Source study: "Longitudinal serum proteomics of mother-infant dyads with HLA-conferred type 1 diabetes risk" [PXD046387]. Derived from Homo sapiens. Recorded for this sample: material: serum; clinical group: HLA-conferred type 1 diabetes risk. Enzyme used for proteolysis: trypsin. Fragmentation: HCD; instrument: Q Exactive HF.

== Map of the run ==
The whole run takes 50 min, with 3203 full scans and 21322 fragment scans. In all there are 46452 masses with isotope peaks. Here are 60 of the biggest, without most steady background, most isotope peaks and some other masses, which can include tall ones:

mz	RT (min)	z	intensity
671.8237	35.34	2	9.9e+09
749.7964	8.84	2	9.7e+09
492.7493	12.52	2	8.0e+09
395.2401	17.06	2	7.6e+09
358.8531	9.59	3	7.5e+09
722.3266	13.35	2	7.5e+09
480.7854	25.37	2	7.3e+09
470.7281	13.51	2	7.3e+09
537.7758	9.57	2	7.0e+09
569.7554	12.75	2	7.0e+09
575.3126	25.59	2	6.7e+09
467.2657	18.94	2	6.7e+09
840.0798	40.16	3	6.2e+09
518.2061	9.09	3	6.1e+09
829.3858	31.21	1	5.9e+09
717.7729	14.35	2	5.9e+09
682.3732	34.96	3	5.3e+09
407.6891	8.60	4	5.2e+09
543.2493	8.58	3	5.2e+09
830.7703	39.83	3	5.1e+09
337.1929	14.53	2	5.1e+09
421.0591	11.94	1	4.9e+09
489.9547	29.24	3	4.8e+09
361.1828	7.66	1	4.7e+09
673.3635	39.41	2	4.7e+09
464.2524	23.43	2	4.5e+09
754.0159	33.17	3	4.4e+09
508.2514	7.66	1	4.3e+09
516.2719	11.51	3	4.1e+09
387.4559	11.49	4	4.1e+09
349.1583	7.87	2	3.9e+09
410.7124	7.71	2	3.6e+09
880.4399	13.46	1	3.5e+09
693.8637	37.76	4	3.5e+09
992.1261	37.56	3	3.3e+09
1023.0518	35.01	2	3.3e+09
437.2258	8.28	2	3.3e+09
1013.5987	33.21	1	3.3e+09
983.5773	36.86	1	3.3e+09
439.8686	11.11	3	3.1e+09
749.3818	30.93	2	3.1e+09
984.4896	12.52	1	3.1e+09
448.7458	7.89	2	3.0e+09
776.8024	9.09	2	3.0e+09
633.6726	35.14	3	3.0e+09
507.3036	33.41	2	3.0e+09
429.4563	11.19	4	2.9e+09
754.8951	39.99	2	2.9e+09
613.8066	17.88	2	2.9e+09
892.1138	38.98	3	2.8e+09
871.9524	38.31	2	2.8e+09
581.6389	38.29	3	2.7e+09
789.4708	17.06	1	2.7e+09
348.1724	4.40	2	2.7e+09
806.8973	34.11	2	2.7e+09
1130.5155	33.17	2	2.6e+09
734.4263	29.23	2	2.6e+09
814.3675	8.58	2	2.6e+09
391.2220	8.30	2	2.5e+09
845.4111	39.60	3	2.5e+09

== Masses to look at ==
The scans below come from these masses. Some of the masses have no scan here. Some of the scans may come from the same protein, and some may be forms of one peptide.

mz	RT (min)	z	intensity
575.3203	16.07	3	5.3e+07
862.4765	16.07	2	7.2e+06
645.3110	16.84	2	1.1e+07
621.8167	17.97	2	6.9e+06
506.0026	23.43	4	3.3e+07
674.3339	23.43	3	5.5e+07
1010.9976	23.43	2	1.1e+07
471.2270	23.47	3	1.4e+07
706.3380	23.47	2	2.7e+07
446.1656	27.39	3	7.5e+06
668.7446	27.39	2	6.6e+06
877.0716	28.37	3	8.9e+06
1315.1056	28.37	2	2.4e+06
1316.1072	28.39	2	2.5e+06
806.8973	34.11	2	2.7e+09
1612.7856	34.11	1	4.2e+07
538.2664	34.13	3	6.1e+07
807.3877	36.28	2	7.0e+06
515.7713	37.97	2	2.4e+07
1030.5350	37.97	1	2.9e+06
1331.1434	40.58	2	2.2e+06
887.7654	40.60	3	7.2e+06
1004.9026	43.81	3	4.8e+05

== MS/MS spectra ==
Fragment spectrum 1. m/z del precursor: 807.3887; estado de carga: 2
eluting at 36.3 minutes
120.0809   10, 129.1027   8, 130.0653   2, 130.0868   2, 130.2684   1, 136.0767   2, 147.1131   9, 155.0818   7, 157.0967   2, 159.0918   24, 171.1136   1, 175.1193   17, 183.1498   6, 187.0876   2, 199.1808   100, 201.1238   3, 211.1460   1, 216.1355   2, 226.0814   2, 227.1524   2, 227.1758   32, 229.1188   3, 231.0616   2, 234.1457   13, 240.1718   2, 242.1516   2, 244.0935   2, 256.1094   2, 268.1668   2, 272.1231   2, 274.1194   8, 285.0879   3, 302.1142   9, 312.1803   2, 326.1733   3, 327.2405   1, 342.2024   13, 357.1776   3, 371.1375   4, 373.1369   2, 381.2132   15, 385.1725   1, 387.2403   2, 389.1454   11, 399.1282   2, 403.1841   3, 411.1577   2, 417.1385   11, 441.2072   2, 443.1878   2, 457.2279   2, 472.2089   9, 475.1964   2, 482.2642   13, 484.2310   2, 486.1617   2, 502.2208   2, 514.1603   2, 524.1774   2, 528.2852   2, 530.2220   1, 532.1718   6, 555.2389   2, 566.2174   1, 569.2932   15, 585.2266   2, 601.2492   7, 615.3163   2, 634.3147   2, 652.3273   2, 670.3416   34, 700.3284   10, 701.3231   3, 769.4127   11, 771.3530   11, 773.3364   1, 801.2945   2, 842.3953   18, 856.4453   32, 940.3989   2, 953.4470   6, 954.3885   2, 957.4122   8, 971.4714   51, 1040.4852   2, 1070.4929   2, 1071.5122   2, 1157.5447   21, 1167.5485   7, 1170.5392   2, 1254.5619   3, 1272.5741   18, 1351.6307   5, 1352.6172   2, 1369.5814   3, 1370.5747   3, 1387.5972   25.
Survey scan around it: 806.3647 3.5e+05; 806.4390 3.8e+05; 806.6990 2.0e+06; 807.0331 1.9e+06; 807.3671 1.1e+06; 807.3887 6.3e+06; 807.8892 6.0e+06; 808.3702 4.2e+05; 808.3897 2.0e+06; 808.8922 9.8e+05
Possible sequences:
1. LLDN[Deamidated]WDSVTSTFSK: high
Protein: Apolipoprotein A-I (APOA1, P02647)
Marked peaks: 147.11 y1, 234.15 y2, 381.21 y3, 482.26 y4, 569.29 y5, 670.34 y6, 769.41 y7, 856.45 y8, 971.47 y9, 1157.54 y10, 1272.57 y11, 1387.60 y12, 227.18 b2, 342.20 b3, 457.23 b4, 129.10 y1-H2O, 130.09 y1-NH3, 216.14 y2-H2O, 652.33 y6-H2O, 953.45 y9-H2O, 1254.56 y11-H2O, 1369.58 y12-H2O, 1370.57 y12-NH3, 199.18 a2, 201.12 VT internal, 229.12 LD internal, 231.06 DN[Deamidated] internal, 274.12 N[Deamidated]W-CO internal, 302.11 N[Deamidated]W internal, 371.14 WDS-H2O internal, 389.15 WDS internal, 403.18 DSVT internal, 417.14 DN[Deamidated]W internal, 530.22 LDN[Deamidated]W internal, 532.17 DN[Deamidated]WD internal, 120.08 immonium F, 159.09 immonium W

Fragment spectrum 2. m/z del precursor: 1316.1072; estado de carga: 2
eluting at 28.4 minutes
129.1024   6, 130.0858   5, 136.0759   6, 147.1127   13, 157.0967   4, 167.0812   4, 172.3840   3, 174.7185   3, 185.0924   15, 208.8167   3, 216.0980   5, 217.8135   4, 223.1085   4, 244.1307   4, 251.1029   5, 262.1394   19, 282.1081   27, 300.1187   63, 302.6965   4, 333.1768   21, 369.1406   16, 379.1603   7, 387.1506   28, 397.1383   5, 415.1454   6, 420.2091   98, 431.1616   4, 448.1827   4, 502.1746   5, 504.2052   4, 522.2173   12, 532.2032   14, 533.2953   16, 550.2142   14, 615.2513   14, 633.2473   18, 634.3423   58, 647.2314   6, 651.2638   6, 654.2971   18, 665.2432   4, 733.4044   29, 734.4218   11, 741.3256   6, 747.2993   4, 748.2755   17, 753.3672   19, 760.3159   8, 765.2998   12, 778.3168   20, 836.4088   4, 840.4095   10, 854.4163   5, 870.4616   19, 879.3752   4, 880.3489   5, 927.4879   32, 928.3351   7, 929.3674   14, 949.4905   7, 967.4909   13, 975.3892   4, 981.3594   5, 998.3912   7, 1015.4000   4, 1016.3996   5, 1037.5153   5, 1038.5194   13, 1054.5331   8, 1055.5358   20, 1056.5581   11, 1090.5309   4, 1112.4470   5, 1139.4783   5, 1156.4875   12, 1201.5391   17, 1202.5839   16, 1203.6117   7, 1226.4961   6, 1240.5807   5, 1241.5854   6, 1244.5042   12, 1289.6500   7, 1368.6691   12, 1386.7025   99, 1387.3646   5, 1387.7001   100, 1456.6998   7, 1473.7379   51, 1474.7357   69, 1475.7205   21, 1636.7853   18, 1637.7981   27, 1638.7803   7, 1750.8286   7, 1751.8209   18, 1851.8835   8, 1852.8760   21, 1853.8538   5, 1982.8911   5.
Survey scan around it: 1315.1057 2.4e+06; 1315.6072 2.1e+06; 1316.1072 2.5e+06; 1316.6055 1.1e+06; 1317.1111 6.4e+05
Possible sequences:
1. IDPSDSYTNYSPSFQGHVTISADK picked at isotope +2: low
2. IDPSDSYTN[Deamidated]YSPSFQGHVTISADK picked at isotope +1: low
A deamidated peptide is hard to tell from a heavier isotope of the unmodified one.
Protein: Immunoglobulin heavy variable 5-10-1 (IGHV5-10-1, A0A0J9YXX1)
Marked peaks, taking the likeliest candidate: 147.11 y1, 262.14 y2, 333.18 y3, 420.21 y4, 533.30 y5, 634.34 y6, 733.40 y7, 870.46 y8, 927.49 y9, 1055.54 y10, 1289.65 y12, 1386.70 y13, 1473.74 y14, 1636.79 y15, 1750.83 y16, 1851.88 y17, 615.25 b6, 778.32 b7, 879.38 b8, 1156.49 b10, 129.10 y1-H2O, 130.09 y1-NH3, 244.13 y2-H2O, 1038.52 y10-NH3, 1368.67 y13-H2O, 1456.70 y14-NH3, 760.32 b7-H2O, 975.39 b9-H2O, 1226.50 b11-NH3, 157.10 PS-CO internal, 167.08 PS-H2O internal, 185.09 PS internal, 216.10 TN internal, 223.11 SY-CO internal, 251.10 SY internal, 282.11 DPS-H2O internal, 300.12 DPS internal, 379.16 YTN internal, 387.15 PSDS internal, 415.15 DPSD internal, 550.21 PSDSY internal, 651.26 PSDSYT internal, 654.30 PSFQGH internal, 136.08 immonium Y, 1387.70 y13 isotope, 1474.74 y14 isotope, 1637.80 y15 isotope, 1751.82 y16 isotope, 1852.88 y17 isotope

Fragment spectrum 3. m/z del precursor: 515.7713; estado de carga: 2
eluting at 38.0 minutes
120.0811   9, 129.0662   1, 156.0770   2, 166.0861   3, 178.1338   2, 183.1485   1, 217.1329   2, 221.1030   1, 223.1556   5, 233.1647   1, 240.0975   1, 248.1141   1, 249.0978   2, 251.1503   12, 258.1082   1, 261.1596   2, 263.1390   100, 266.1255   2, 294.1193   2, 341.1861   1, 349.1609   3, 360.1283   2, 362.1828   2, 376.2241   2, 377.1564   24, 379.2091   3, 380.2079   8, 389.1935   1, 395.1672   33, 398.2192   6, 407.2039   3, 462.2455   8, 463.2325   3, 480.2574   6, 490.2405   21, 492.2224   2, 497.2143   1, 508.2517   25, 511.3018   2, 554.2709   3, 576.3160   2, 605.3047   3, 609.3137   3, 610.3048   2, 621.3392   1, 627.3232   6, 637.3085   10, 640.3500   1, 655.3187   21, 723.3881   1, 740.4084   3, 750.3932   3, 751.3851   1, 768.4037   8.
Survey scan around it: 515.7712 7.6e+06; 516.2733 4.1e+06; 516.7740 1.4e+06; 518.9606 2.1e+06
Possible sequences:
1. EQHLFLPF: high
Protein: Apolipoprotein B-100 (APOB, P04114)
Marked peaks: 166.09 y1, 263.14 y2, 376.22 y3, 258.11 b2, 395.17 b3, 508.25 b4, 655.32 b5, 768.40 b6, 240.10 b2-H2O, 377.16 b3-H2O, 490.24 b4-H2O, 637.31 b5-H2O, 750.39 b6-H2O, 480.26 a4, 627.32 a5, 740.41 a6, 223.16 HL-CO internal, 233.16 LF-CO internal, 251.15 HL internal, 261.16 LF internal, 266.13 QH internal, 379.21 QHL internal, 398.22 HLF internal, 511.30 HLFL internal, 120.08 immonium F

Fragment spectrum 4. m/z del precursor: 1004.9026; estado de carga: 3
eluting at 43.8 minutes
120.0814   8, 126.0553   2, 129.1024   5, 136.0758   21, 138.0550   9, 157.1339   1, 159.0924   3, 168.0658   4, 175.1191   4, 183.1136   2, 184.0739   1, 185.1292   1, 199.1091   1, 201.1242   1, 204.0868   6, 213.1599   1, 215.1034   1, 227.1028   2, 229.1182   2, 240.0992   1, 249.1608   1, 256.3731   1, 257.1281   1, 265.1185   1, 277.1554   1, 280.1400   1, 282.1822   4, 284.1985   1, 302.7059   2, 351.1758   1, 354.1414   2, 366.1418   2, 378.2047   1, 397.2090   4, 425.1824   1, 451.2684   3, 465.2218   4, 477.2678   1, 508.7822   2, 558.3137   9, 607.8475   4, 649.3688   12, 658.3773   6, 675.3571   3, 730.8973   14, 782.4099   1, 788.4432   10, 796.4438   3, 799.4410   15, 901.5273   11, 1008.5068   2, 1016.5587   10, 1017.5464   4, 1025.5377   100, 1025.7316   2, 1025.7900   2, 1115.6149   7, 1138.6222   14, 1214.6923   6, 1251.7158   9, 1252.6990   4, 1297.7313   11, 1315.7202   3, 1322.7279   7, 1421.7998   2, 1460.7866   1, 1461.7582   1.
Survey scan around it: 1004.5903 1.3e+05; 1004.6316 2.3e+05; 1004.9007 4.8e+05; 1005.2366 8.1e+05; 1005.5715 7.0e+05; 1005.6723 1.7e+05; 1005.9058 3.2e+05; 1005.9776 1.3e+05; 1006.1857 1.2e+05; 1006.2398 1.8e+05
Possible sequences:
1. [Carbamyl]-VHANPLLIDVVTYLVALIPEPSAQQLR: medium
Protein: Apolipoprotein B-100 (APOB, P04114), if the peptide is right
Marked peaks: 175.12 y1, 799.44 y7, 1025.54 y9, 1138.62 y10, 1251.72 y11, 1322.73 y12, 1421.80 y13, 280.14 b2, 351.18 b3, 465.22 b4, 675.36 b6, 788.44 b7, 901.53 b8, 451.27 b8²⁺, 1016.56 b9, 508.78 b9²⁺, 1115.61 b10, 558.31 b10²⁺, 1214.69 b11, 607.85 b11²⁺, 1315.72 b12, 658.38 b12²⁺, 796.44 b14²⁺, 782.41 y7-NH3, 1008.51 y9-NH3, 1297.73 b12-H2O, 649.37 b12-H2O²⁺, 1460.79 b13-H2O, 1461.76 b13-NH3, 730.90 b13-H2O²⁺, 157.13 AL-CO internal, 183.11 VT-H2O internal, 185.13 AL internal, 199.11 PE-CO internal, 201.12 VT internal, 213.16 LV internal, 215.10 DV internal, 227.10 PE internal, 229.12 ID internal, 249.16 YL-CO internal, 265.12 TY internal, 277.16 YL internal, 284.20 LVA internal, 378.20 TYL internal, 477.27 VTYL internal, 136.08 immonium Y

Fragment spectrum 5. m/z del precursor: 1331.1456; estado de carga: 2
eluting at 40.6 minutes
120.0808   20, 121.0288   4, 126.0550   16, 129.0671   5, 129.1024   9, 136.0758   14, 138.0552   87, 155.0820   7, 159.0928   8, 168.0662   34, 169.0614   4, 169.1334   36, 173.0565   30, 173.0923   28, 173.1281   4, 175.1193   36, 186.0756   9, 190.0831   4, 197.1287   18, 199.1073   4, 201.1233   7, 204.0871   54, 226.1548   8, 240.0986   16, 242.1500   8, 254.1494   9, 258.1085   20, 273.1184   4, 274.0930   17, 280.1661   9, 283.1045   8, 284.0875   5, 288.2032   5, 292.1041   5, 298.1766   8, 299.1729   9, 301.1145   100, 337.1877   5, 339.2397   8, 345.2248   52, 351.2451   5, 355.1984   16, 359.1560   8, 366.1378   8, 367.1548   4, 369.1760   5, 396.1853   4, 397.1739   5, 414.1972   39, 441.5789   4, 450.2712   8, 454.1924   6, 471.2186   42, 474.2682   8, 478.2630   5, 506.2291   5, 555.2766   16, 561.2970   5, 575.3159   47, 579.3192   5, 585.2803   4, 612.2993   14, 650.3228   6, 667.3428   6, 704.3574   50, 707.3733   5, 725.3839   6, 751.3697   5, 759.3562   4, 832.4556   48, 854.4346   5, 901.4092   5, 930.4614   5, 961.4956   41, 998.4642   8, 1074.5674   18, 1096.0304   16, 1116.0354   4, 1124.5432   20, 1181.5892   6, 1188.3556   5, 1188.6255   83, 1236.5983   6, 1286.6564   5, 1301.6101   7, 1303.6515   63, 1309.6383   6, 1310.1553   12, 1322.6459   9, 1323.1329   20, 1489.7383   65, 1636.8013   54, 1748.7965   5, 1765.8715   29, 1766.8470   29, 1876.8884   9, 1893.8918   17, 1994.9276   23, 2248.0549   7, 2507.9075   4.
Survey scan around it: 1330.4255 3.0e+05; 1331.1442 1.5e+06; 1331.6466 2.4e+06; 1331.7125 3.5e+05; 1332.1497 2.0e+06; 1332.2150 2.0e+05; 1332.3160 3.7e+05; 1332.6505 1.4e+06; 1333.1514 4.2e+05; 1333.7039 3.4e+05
Possible sequences:
1. [Carbamyl]-EQLGPVTQEFWDNLEKETEGLR: fairly high
Protein: Apolipoprotein A-I (APOA1, P02647)
Marked peaks: 175.12 y1, 288.20 y2, 345.22 y3, 474.27 y4, 575.32 y5, 704.36 y6, 832.46 y7, 961.50 y8, 1074.57 y9, 1188.63 y10, 1303.65 y11, 1489.74 y12, 1636.80 y13, 1893.89 y15, 1994.93 y16, 1096.03 y18²⁺, 2248.05 y19, 1124.54 y19²⁺, 173.06 b1, 301.11 b2, 414.20 b3, 471.22 b4, 667.34 b6, 1748.80 y14-NH3, 1876.89 y15-NH3, 1116.04 y19-NH3²⁺, 1236.60 y21-NH3²⁺, 283.10 b2-H2O, 284.09 b2-NH3, 396.19 b3-H2O, 397.17 b3-NH3, 454.19 b4-NH3, 650.32 b6-NH3, 751.37 b7-NH3, 273.12 a2, 1322.65 prec-NH3²⁺, 155.08 GP internal, 169.13 PV-CO internal, 173.13 VT-CO internal, 197.13 PV internal, 201.12 VT internal, 240.10 QE-H2O internal, 242.15 QL internal, 254.15 GPV internal, 258.11 QE internal, 280.17 PVT-H2O internal, 298.18 PVT internal, 299.17 QLG internal, 355.20 GPVT internal, 359.16 TQE internal, 555.28 PVTQE internal, 120.08 immonium F, 159.09 immonium W

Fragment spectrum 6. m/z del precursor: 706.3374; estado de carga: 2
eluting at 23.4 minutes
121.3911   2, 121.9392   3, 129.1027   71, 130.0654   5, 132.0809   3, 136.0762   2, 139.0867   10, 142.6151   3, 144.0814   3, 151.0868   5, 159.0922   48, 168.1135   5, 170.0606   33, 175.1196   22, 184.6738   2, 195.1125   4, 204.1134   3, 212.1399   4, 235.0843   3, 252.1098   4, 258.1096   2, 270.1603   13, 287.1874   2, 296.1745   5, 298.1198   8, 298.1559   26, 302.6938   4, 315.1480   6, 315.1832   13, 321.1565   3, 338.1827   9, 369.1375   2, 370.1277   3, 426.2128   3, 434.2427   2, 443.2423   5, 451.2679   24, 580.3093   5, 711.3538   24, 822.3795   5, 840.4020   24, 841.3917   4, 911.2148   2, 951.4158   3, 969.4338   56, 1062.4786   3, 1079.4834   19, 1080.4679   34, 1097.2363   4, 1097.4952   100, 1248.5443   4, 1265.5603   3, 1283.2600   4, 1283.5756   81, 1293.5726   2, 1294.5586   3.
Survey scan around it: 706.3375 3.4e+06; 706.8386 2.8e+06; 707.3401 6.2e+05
Possible sequences:
1. KWQEEMELYR: high
Protein: Apolipoprotein A-I (APOA1, P02647)
Marked peaks: 175.12 y1, 338.18 y2, 451.27 y3, 580.31 y4, 711.35 y5, 840.40 y6, 969.43 y7, 1097.50 y8, 1283.58 y9, 315.18 b2, 443.24 b3, 321.16 y2-NH3, 434.24 y3-NH3, 822.38 y6-H2O, 1079.48 y8-H2O, 1080.47 y8-NH3, 1265.56 y9-H2O, 298.16 b2-NH3, 426.21 b3-NH3, 287.19 a2, 258.11 QE internal, 315.15 WQ internal, 136.08 immonium Y, 159.09 immonium W

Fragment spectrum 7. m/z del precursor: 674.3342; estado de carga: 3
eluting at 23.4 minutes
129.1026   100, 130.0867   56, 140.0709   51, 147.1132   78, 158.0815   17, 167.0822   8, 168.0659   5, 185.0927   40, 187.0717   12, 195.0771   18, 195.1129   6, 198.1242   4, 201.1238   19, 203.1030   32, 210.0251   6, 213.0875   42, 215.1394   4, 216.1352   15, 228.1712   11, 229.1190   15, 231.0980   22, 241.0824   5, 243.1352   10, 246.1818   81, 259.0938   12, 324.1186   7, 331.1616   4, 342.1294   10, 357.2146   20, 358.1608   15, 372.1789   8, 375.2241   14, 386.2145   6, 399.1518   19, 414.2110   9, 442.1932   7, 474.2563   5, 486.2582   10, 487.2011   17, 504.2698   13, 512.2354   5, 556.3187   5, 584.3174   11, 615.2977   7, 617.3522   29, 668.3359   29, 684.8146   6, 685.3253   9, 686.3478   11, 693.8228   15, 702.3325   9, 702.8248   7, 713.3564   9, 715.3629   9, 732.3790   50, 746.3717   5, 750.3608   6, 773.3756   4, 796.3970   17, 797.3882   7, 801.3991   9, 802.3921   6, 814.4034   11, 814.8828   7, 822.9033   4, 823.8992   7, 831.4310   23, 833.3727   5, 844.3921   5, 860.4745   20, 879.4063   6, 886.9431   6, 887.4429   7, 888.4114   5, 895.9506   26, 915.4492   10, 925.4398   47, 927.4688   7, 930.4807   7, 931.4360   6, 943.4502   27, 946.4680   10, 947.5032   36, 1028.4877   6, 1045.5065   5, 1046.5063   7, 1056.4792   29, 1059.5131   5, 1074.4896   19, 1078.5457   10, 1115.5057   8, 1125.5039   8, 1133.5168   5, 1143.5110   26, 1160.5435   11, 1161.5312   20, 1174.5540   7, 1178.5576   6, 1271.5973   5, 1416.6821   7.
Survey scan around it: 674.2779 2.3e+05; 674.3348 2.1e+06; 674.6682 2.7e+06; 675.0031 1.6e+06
Possible sequences:
1. ETEGLRQEMSKDLEEVK: high
Protein: Apolipoprotein A-I (APOA1, P02647)
Marked peaks: 147.11 y1, 246.18 y2, 375.22 y3, 504.27 y4, 617.35 y5, 732.38 y6, 860.47 y7, 947.50 y8, 474.26 y8²⁺, 1078.55 y9, 746.37 y12²⁺, 831.43 y14²⁺, 895.95 y15²⁺, 946.47 y16²⁺, 231.10 b2, 686.35 b6, 814.40 b7, 943.45 b8, 1074.49 b9, 1161.53 b10, 702.82 b12²⁺, 888.41 b15²⁺, 129.10 y1-H2O, 130.09 y1-NH3, 228.17 y2-H2O, 357.21 y3-H2O, 486.26 y4-H2O, 930.48 y8-NH3, 886.94 y15-H2O²⁺, 887.44 y15-NH3²⁺, 213.09 b2-H2O, 342.13 b3-H2O, 399.15 b4-H2O, 512.24 b5-H2O, 796.40 b7-H2O, 925.44 b8-H2O, 1056.48 b9-H2O, 1143.51 b10-H2O, 1271.60 b11-H2O, 693.82 b12-H2O²⁺, 750.36 b13-H2O²⁺, 814.88 b14-H2O²⁺, 879.41 b15-H2O²⁺, 203.10 a2, 915.45 a8, 187.07 EG internal, 198.12 SK-H2O internal, 201.12 DL-CO internal, 215.14 LE-CO internal, 216.14 SK internal, 229.12 DL internal, 241.08 EE-H2O internal, 243.14 LE internal, 259.09 EE internal, 331.16 SKD internal, 358.16 DLE internal, 372.18 LEE internal, 414.21 RQE internal, 487.20 DLEE internal

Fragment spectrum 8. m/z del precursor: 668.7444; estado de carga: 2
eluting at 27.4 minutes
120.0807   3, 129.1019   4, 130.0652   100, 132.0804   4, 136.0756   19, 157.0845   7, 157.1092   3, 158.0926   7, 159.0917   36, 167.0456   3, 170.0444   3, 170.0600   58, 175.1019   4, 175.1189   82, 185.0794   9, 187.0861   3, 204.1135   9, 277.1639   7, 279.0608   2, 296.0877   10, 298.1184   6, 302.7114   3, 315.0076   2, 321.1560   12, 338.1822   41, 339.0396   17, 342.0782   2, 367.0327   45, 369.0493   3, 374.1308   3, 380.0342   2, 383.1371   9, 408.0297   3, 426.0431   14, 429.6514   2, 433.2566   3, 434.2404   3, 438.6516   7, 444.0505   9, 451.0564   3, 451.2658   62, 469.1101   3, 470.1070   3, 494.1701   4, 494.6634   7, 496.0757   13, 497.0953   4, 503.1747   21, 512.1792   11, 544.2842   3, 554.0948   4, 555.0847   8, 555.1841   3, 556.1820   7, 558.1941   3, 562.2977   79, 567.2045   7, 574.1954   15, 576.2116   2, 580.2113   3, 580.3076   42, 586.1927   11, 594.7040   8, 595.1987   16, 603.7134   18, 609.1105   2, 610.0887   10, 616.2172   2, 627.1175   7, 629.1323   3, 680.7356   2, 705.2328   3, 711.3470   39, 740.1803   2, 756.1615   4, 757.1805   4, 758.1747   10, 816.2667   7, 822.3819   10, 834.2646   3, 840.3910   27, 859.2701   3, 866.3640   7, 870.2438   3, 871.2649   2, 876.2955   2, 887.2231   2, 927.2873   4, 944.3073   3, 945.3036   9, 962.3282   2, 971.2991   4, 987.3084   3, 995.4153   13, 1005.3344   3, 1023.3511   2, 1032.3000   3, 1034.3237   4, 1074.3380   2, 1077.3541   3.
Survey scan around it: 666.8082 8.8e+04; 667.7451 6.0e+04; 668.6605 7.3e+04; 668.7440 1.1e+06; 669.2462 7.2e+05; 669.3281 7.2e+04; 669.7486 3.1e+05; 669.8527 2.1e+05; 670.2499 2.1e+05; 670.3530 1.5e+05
Relative to scan 6, the neutral mass is about 75.19 Da lighter. Recurring here: that scan's y1, y2, y3, y4, y5 and y6.
Possible sequences:
1. WQEEMELYR + an iron(III) ion in place of three protons (+52.911 Da) (site open): fairly high
Protein: Apolipoprotein A-I (APOA1, P02647)
Marked peaks: 175.12 y1, 338.18 y2, 451.27 y3, 580.31 y4, 711.35 y5, 840.39 y6, 497.10 b3, 757.18 b5, 157.11 y1-H2O, 158.09 y1-NH3, 321.16 y2-NH3, 433.26 y3-H2O, 434.24 y3-NH3, 562.30 y4-H2O, 822.38 y6-H2O, 298.12 b2-NH3, 609.11 b4-NH3, 136.08 immonium Y, 159.09 immonium W

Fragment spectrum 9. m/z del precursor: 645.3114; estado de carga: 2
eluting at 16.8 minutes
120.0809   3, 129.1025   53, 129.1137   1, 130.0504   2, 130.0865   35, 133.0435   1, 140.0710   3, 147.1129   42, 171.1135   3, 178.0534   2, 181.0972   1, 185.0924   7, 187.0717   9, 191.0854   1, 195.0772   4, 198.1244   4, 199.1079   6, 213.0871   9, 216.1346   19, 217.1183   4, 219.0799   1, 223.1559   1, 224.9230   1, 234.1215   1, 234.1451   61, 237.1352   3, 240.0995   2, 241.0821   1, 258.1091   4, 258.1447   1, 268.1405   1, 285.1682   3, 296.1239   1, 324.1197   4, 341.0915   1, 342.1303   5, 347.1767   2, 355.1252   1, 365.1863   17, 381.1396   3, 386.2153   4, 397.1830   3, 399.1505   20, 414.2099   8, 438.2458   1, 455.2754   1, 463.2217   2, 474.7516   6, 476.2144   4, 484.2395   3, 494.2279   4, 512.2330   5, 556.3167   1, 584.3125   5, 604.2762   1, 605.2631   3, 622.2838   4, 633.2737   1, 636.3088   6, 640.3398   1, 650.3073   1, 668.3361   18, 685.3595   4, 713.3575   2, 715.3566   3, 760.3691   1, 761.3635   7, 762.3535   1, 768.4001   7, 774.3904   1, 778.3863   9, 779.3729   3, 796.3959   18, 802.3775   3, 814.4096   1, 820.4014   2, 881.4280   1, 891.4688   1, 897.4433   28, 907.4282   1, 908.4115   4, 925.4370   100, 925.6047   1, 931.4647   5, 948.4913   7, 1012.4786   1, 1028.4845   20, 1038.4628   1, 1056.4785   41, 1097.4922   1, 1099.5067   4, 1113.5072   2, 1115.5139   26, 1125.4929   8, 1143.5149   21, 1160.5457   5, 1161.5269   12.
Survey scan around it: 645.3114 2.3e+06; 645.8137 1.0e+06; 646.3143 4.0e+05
Possible sequences:
1. ET[Dehydrated]EGLRQEMSK: medium
2. E[Dehydrated]TEGLRQEMSK: very low
These differ only in where the modification sits.
Protein: Apolipoprotein A-I (APOA1, P02647)
Marked peaks, taking the likeliest candidate: 147.11 y1, 234.15 y2, 365.19 y3, 494.23 y4, 622.28 y5, 778.39 y6, 891.47 y7, 948.49 y8, 474.75 y8²⁺, 213.09 b2, 342.13 b3, 399.15 b4, 512.23 b5, 668.34 b6, 796.40 b7, 925.44 b8, 463.22 b8²⁺, 1056.48 b9, 1143.51 b10, 129.10 y1-H2O, 130.09 y1-NH3, 216.13 y2-H2O, 217.12 y2-NH3, 347.18 y3-H2O, 476.21 y4-H2O, 604.28 y5-H2O, 605.26 y5-NH3, 761.36 y6-NH3, 931.46 y8-NH3, 195.08 b2-H2O, 324.12 b3-H2O, 381.14 b4-H2O, 779.37 b7-NH3, 907.43 b8-H2O, 908.41 b8-NH3, 1038.46 b9-H2O, 1125.49 b10-H2O, 185.09 a2, 484.24 a5, 640.34 a6, 768.40 a7, 897.44 a8, 1028.48 a9, 1115.51 a10, 636.31 prec-H2O²⁺, 171.11 GL internal, 187.07 EG internal, 191.09 MS-CO internal, 219.08 MS internal, 240.10 QE-H2O internal, 258.11 QE internal, 285.17 RQ internal, 414.21 RQE internal, 455.28 GLRQ internal, 129.11 immonium R

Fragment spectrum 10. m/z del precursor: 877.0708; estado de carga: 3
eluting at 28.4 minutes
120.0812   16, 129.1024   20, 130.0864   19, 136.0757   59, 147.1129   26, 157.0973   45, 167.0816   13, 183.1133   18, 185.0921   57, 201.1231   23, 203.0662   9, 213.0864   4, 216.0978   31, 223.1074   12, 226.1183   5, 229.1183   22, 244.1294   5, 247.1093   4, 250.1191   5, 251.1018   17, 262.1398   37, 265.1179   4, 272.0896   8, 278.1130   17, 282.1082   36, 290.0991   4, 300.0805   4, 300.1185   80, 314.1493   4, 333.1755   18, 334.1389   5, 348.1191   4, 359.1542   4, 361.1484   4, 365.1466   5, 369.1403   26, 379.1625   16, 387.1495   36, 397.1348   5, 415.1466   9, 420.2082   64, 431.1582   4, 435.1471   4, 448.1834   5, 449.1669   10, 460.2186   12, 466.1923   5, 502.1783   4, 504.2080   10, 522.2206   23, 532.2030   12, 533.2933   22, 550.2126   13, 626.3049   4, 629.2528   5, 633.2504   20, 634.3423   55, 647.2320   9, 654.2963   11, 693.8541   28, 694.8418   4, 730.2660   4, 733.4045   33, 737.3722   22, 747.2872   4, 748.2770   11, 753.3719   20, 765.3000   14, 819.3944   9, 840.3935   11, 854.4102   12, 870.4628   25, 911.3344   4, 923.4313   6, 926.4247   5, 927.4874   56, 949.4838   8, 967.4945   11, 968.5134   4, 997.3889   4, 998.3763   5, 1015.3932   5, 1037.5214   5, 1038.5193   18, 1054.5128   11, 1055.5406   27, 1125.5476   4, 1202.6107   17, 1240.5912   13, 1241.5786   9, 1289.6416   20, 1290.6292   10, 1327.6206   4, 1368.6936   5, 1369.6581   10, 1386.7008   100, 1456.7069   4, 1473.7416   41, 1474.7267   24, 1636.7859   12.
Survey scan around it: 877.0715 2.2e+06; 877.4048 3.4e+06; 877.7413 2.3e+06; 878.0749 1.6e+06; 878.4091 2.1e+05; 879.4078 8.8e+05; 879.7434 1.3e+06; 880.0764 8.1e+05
Possible sequences:
1. IDPSDSYTNYSPSFQGHVTISADK: high
Protein: Immunoglobulin heavy variable 5-10-1 (IGHV5-10-1, A0A0J9YXX1)
Marked peaks: 147.11 y1, 262.14 y2, 333.18 y3, 420.21 y4, 533.29 y5, 634.34 y6, 733.40 y7, 870.46 y8, 927.49 y9, 1055.54 y10, 1202.61 y11, 1289.64 y12, 1386.70 y13, 693.85 y13²⁺, 1473.74 y14, 737.37 y14²⁺, 1636.79 y15, 229.12 b2, 129.10 y1-H2O, 130.09 y1-NH3, 244.13 y2-H2O, 1037.52 y10-H2O, 1038.52 y10-NH3, 1368.69 y13-H2O, 1369.66 y13-NH3, 1456.71 y14-NH3, 201.12 a2, 157.10 PS-CO internal, 167.08 PS-H2O internal, 185.09 PS internal, 203.07 SD internal, 213.09 DP internal, 216.10 TN internal, 223.11 SY-CO internal, 247.11 YT-H2O internal, 250.12 NY-CO internal, 251.10 SY internal, 265.12 YT internal, 272.09 SDS-H2O internal, 278.11 NY internal, 282.11 DPS-H2O internal, 290.10 SDS internal, 300.12 DPS internal, 361.15 YTN-H2O internal, 365.15 NYS internal, 379.16 YTN internal, 387.15 PSDS internal, 415.15 DPSD internal, 460.22 PSFQ internal, 466.19 SYTN internal, 550.21 PSDSY internal, 654.30 PSFQGH internal, 120.08 immonium F, 136.08 immonium Y

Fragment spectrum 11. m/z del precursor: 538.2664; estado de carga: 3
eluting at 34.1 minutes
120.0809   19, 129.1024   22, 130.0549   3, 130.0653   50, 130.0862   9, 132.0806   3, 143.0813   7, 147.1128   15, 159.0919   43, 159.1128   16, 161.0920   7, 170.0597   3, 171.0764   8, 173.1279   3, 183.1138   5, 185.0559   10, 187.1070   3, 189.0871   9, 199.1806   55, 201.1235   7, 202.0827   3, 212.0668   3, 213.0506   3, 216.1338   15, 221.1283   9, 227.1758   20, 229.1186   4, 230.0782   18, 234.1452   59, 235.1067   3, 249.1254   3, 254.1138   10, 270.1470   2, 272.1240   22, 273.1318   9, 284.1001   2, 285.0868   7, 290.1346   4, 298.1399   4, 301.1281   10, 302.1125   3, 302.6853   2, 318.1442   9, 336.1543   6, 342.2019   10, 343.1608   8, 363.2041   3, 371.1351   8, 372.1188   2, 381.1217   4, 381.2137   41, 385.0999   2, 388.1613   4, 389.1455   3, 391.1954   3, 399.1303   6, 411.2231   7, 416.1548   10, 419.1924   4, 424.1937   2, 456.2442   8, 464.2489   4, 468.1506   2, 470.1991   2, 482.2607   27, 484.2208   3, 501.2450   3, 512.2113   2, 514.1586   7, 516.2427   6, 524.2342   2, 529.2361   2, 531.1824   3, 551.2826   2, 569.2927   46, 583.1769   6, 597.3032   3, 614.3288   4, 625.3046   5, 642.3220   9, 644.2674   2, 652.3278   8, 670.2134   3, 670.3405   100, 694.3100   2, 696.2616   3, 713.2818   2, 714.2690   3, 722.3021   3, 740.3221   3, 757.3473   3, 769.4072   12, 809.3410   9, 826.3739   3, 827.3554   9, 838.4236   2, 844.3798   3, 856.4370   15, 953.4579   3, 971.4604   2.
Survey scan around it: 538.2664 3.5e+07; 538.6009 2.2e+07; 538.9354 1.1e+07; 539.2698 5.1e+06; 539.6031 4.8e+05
Compared with scan 1, this peptide measures about 0.99 Da lighter. The peaks in common include scan 1's y2, y3, y4, y5, y6, y7, y8 and y9. Shifted by that mass: scan 1's b4 to 456.24.
Possible sequences:
1. LLDNWDSVTSTFSK: high
Protein: Apolipoprotein A-I (APOA1, P02647)
Marked peaks: 147.11 y1, 234.15 y2, 381.21 y3, 482.26 y4, 569.29 y5, 670.34 y6, 769.41 y7, 856.44 y8, 971.46 y9, 227.18 b2, 342.20 b3, 456.24 b4, 642.32 b5, 757.35 b6, 844.38 b7, 129.10 y1-H2O, 130.09 y1-NH3, 216.13 y2-H2O, 363.20 y3-H2O, 464.25 y4-H2O, 551.28 y5-H2O, 652.33 y6-H2O, 838.42 y8-H2O, 953.46 y9-H2O, 625.30 b5-NH3, 740.32 b6-NH3, 826.37 b7-H2O, 827.36 b7-NH3, 199.18 a2, 614.33 a5, 159.11 SV-CO internal, 161.09 TS-CO internal, 171.08 TS-H2O internal, 173.13 VT-CO internal, 183.11 VT-H2O internal, 187.11 SV internal, 189.09 TS internal, 201.12 VT internal, 202.08 DN-CO internal, 221.13 TF-CO internal, 229.12 LD internal, 230.08 DN internal, 235.11 FS internal, 249.13 TF internal, 272.12 TST-H2O internal, 273.13 NW-CO internal, 290.13 TST internal, 301.13 NW internal, 302.11 WD internal, 318.14 STF-H2O internal, 336.15 STF internal, 343.16 LDN internal, 371.14 WDS-H2O internal, 389.15 WDS internal, 416.15 DNW internal, 529.24 LDNW internal, 531.18 DNWD internal, 120.08 immonium F, 159.09 immonium W

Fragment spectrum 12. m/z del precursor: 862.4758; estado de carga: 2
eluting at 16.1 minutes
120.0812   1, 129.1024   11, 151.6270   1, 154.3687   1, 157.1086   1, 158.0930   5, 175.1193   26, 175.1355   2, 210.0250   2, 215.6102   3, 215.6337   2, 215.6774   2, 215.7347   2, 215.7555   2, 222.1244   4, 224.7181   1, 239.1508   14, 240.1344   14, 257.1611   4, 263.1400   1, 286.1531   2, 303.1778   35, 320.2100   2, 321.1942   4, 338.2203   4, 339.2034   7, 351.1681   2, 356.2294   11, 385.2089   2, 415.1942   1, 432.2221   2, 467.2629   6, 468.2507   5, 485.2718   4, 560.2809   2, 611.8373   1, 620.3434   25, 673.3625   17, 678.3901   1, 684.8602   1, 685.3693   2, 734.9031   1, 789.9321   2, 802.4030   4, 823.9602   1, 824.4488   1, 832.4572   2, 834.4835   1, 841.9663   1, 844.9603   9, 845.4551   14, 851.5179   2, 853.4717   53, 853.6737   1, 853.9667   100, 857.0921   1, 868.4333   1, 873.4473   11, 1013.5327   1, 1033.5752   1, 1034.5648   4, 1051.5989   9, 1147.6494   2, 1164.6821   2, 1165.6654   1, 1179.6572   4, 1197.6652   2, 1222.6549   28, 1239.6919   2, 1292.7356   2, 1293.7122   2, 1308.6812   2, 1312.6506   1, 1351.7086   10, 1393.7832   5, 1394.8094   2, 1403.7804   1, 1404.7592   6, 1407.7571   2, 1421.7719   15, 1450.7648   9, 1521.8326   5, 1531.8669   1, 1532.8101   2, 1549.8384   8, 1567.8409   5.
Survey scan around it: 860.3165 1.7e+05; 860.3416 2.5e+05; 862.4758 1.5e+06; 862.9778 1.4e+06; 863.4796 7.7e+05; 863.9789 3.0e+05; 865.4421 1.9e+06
Possible sequences:
1. QKVEPLRAELQEGAR: high
Protein: Apolipoprotein A-I (APOA1, P02647)
Marked peaks: 175.12 y1, 303.18 y3, 432.22 y4, 560.28 y5, 673.36 y6, 802.40 y7, 873.45 y8, 1239.69 y11, 620.34 y11²⁺, 684.86 y12²⁺, 257.16 b2, 356.23 b3, 485.27 b4, 851.52 b7, 1051.60 b9, 1164.68 b10, 1292.74 b11, 1421.77 b12, 1549.84 b14, 157.11 y1-H2O, 158.09 y1-NH3, 286.15 y3-NH3, 415.19 y4-NH3, 1222.65 y11-NH3, 611.84 y11-NH3²⁺, 1351.71 y12-NH3, 1450.76 y13-NH3, 789.93 y14-NH3²⁺, 239.15 b2-H2O, 240.13 b2-NH3, 338.22 b3-H2O, 339.20 b3-NH3, 467.26 b4-H2O, 468.25 b4-NH3, 678.39 b6-NH3, 834.48 b7-NH3, 1033.58 b9-H2O, 1034.56 b9-NH3, 1147.65 b10-NH3, 1403.78 b12-H2O, 1404.76 b12-NH3, 1532.81 b14-NH3, 1393.78 a12, 1521.83 a14, 853.47 prec-H2O²⁺, 853.97 prec-NH3²⁺

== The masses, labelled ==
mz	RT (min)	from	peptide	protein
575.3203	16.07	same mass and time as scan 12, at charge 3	QKVEPLRAELQEGAR	APOA1
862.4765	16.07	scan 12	QKVEPLRAELQEGAR	APOA1
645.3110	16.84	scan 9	ET[Dehydrated]EGLRQEMSK (site uncertain)	APOA1
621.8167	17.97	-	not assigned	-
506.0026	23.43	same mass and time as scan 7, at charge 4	ETEGLRQEMSKDLEEVK	APOA1
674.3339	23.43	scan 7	ETEGLRQEMSKDLEEVK	APOA1
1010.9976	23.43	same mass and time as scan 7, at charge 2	ETEGLRQEMSKDLEEVK	APOA1
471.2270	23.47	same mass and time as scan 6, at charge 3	KWQEEMELYR	APOA1
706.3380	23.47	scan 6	KWQEEMELYR	APOA1
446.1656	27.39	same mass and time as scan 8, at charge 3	WQEEMELYR with an iron(III) ion in place of three protons (+52.911 Da); the site is not settled	APOA1
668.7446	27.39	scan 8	WQEEMELYR + an iron(III) ion in place of three protons (+52.911 Da) (site open)	APOA1
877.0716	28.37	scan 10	IDPSDSYTNYSPSFQGHVTISADK	IGHV5-10-1
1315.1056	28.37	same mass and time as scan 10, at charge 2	IDPSDSYTNYSPSFQGHVTISADK	IGHV5-10-1
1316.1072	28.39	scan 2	IDPSDSYTNYSPSFQGHVTISADK picked at isotope +2 (uncertain)	IGHV5-10-1
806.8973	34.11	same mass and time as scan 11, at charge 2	LLDNWDSVTSTFSK	APOA1
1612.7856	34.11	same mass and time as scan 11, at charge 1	LLDNWDSVTSTFSK	APOA1
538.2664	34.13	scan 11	LLDNWDSVTSTFSK	APOA1
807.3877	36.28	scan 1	LLDN[Deamidated]WDSVTSTFSK	APOA1
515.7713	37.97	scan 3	EQHLFLPF	APOB
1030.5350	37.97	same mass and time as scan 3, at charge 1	EQHLFLPF	APOB
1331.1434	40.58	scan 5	[Carbamyl]-EQLGPVTQEFWDNLEKETEGLR	APOA1
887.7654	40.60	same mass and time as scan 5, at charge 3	[Carbamyl]-EQLGPVTQEFWDNLEKETEGLR	APOA1
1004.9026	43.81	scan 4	[Carbamyl]-VHANPLLIDVVTYLVALIPEPSAQQLR (uncertain)	APOB, if the peptide is right

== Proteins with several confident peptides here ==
- Scans 1, 5, 6, 7, 8, 9, 11 and 12: 7 peptides of Apolipoprotein A-I (APOA1, P02647). These scans cover residues 70-83, 86-118 and 131-155 of its 267 residues.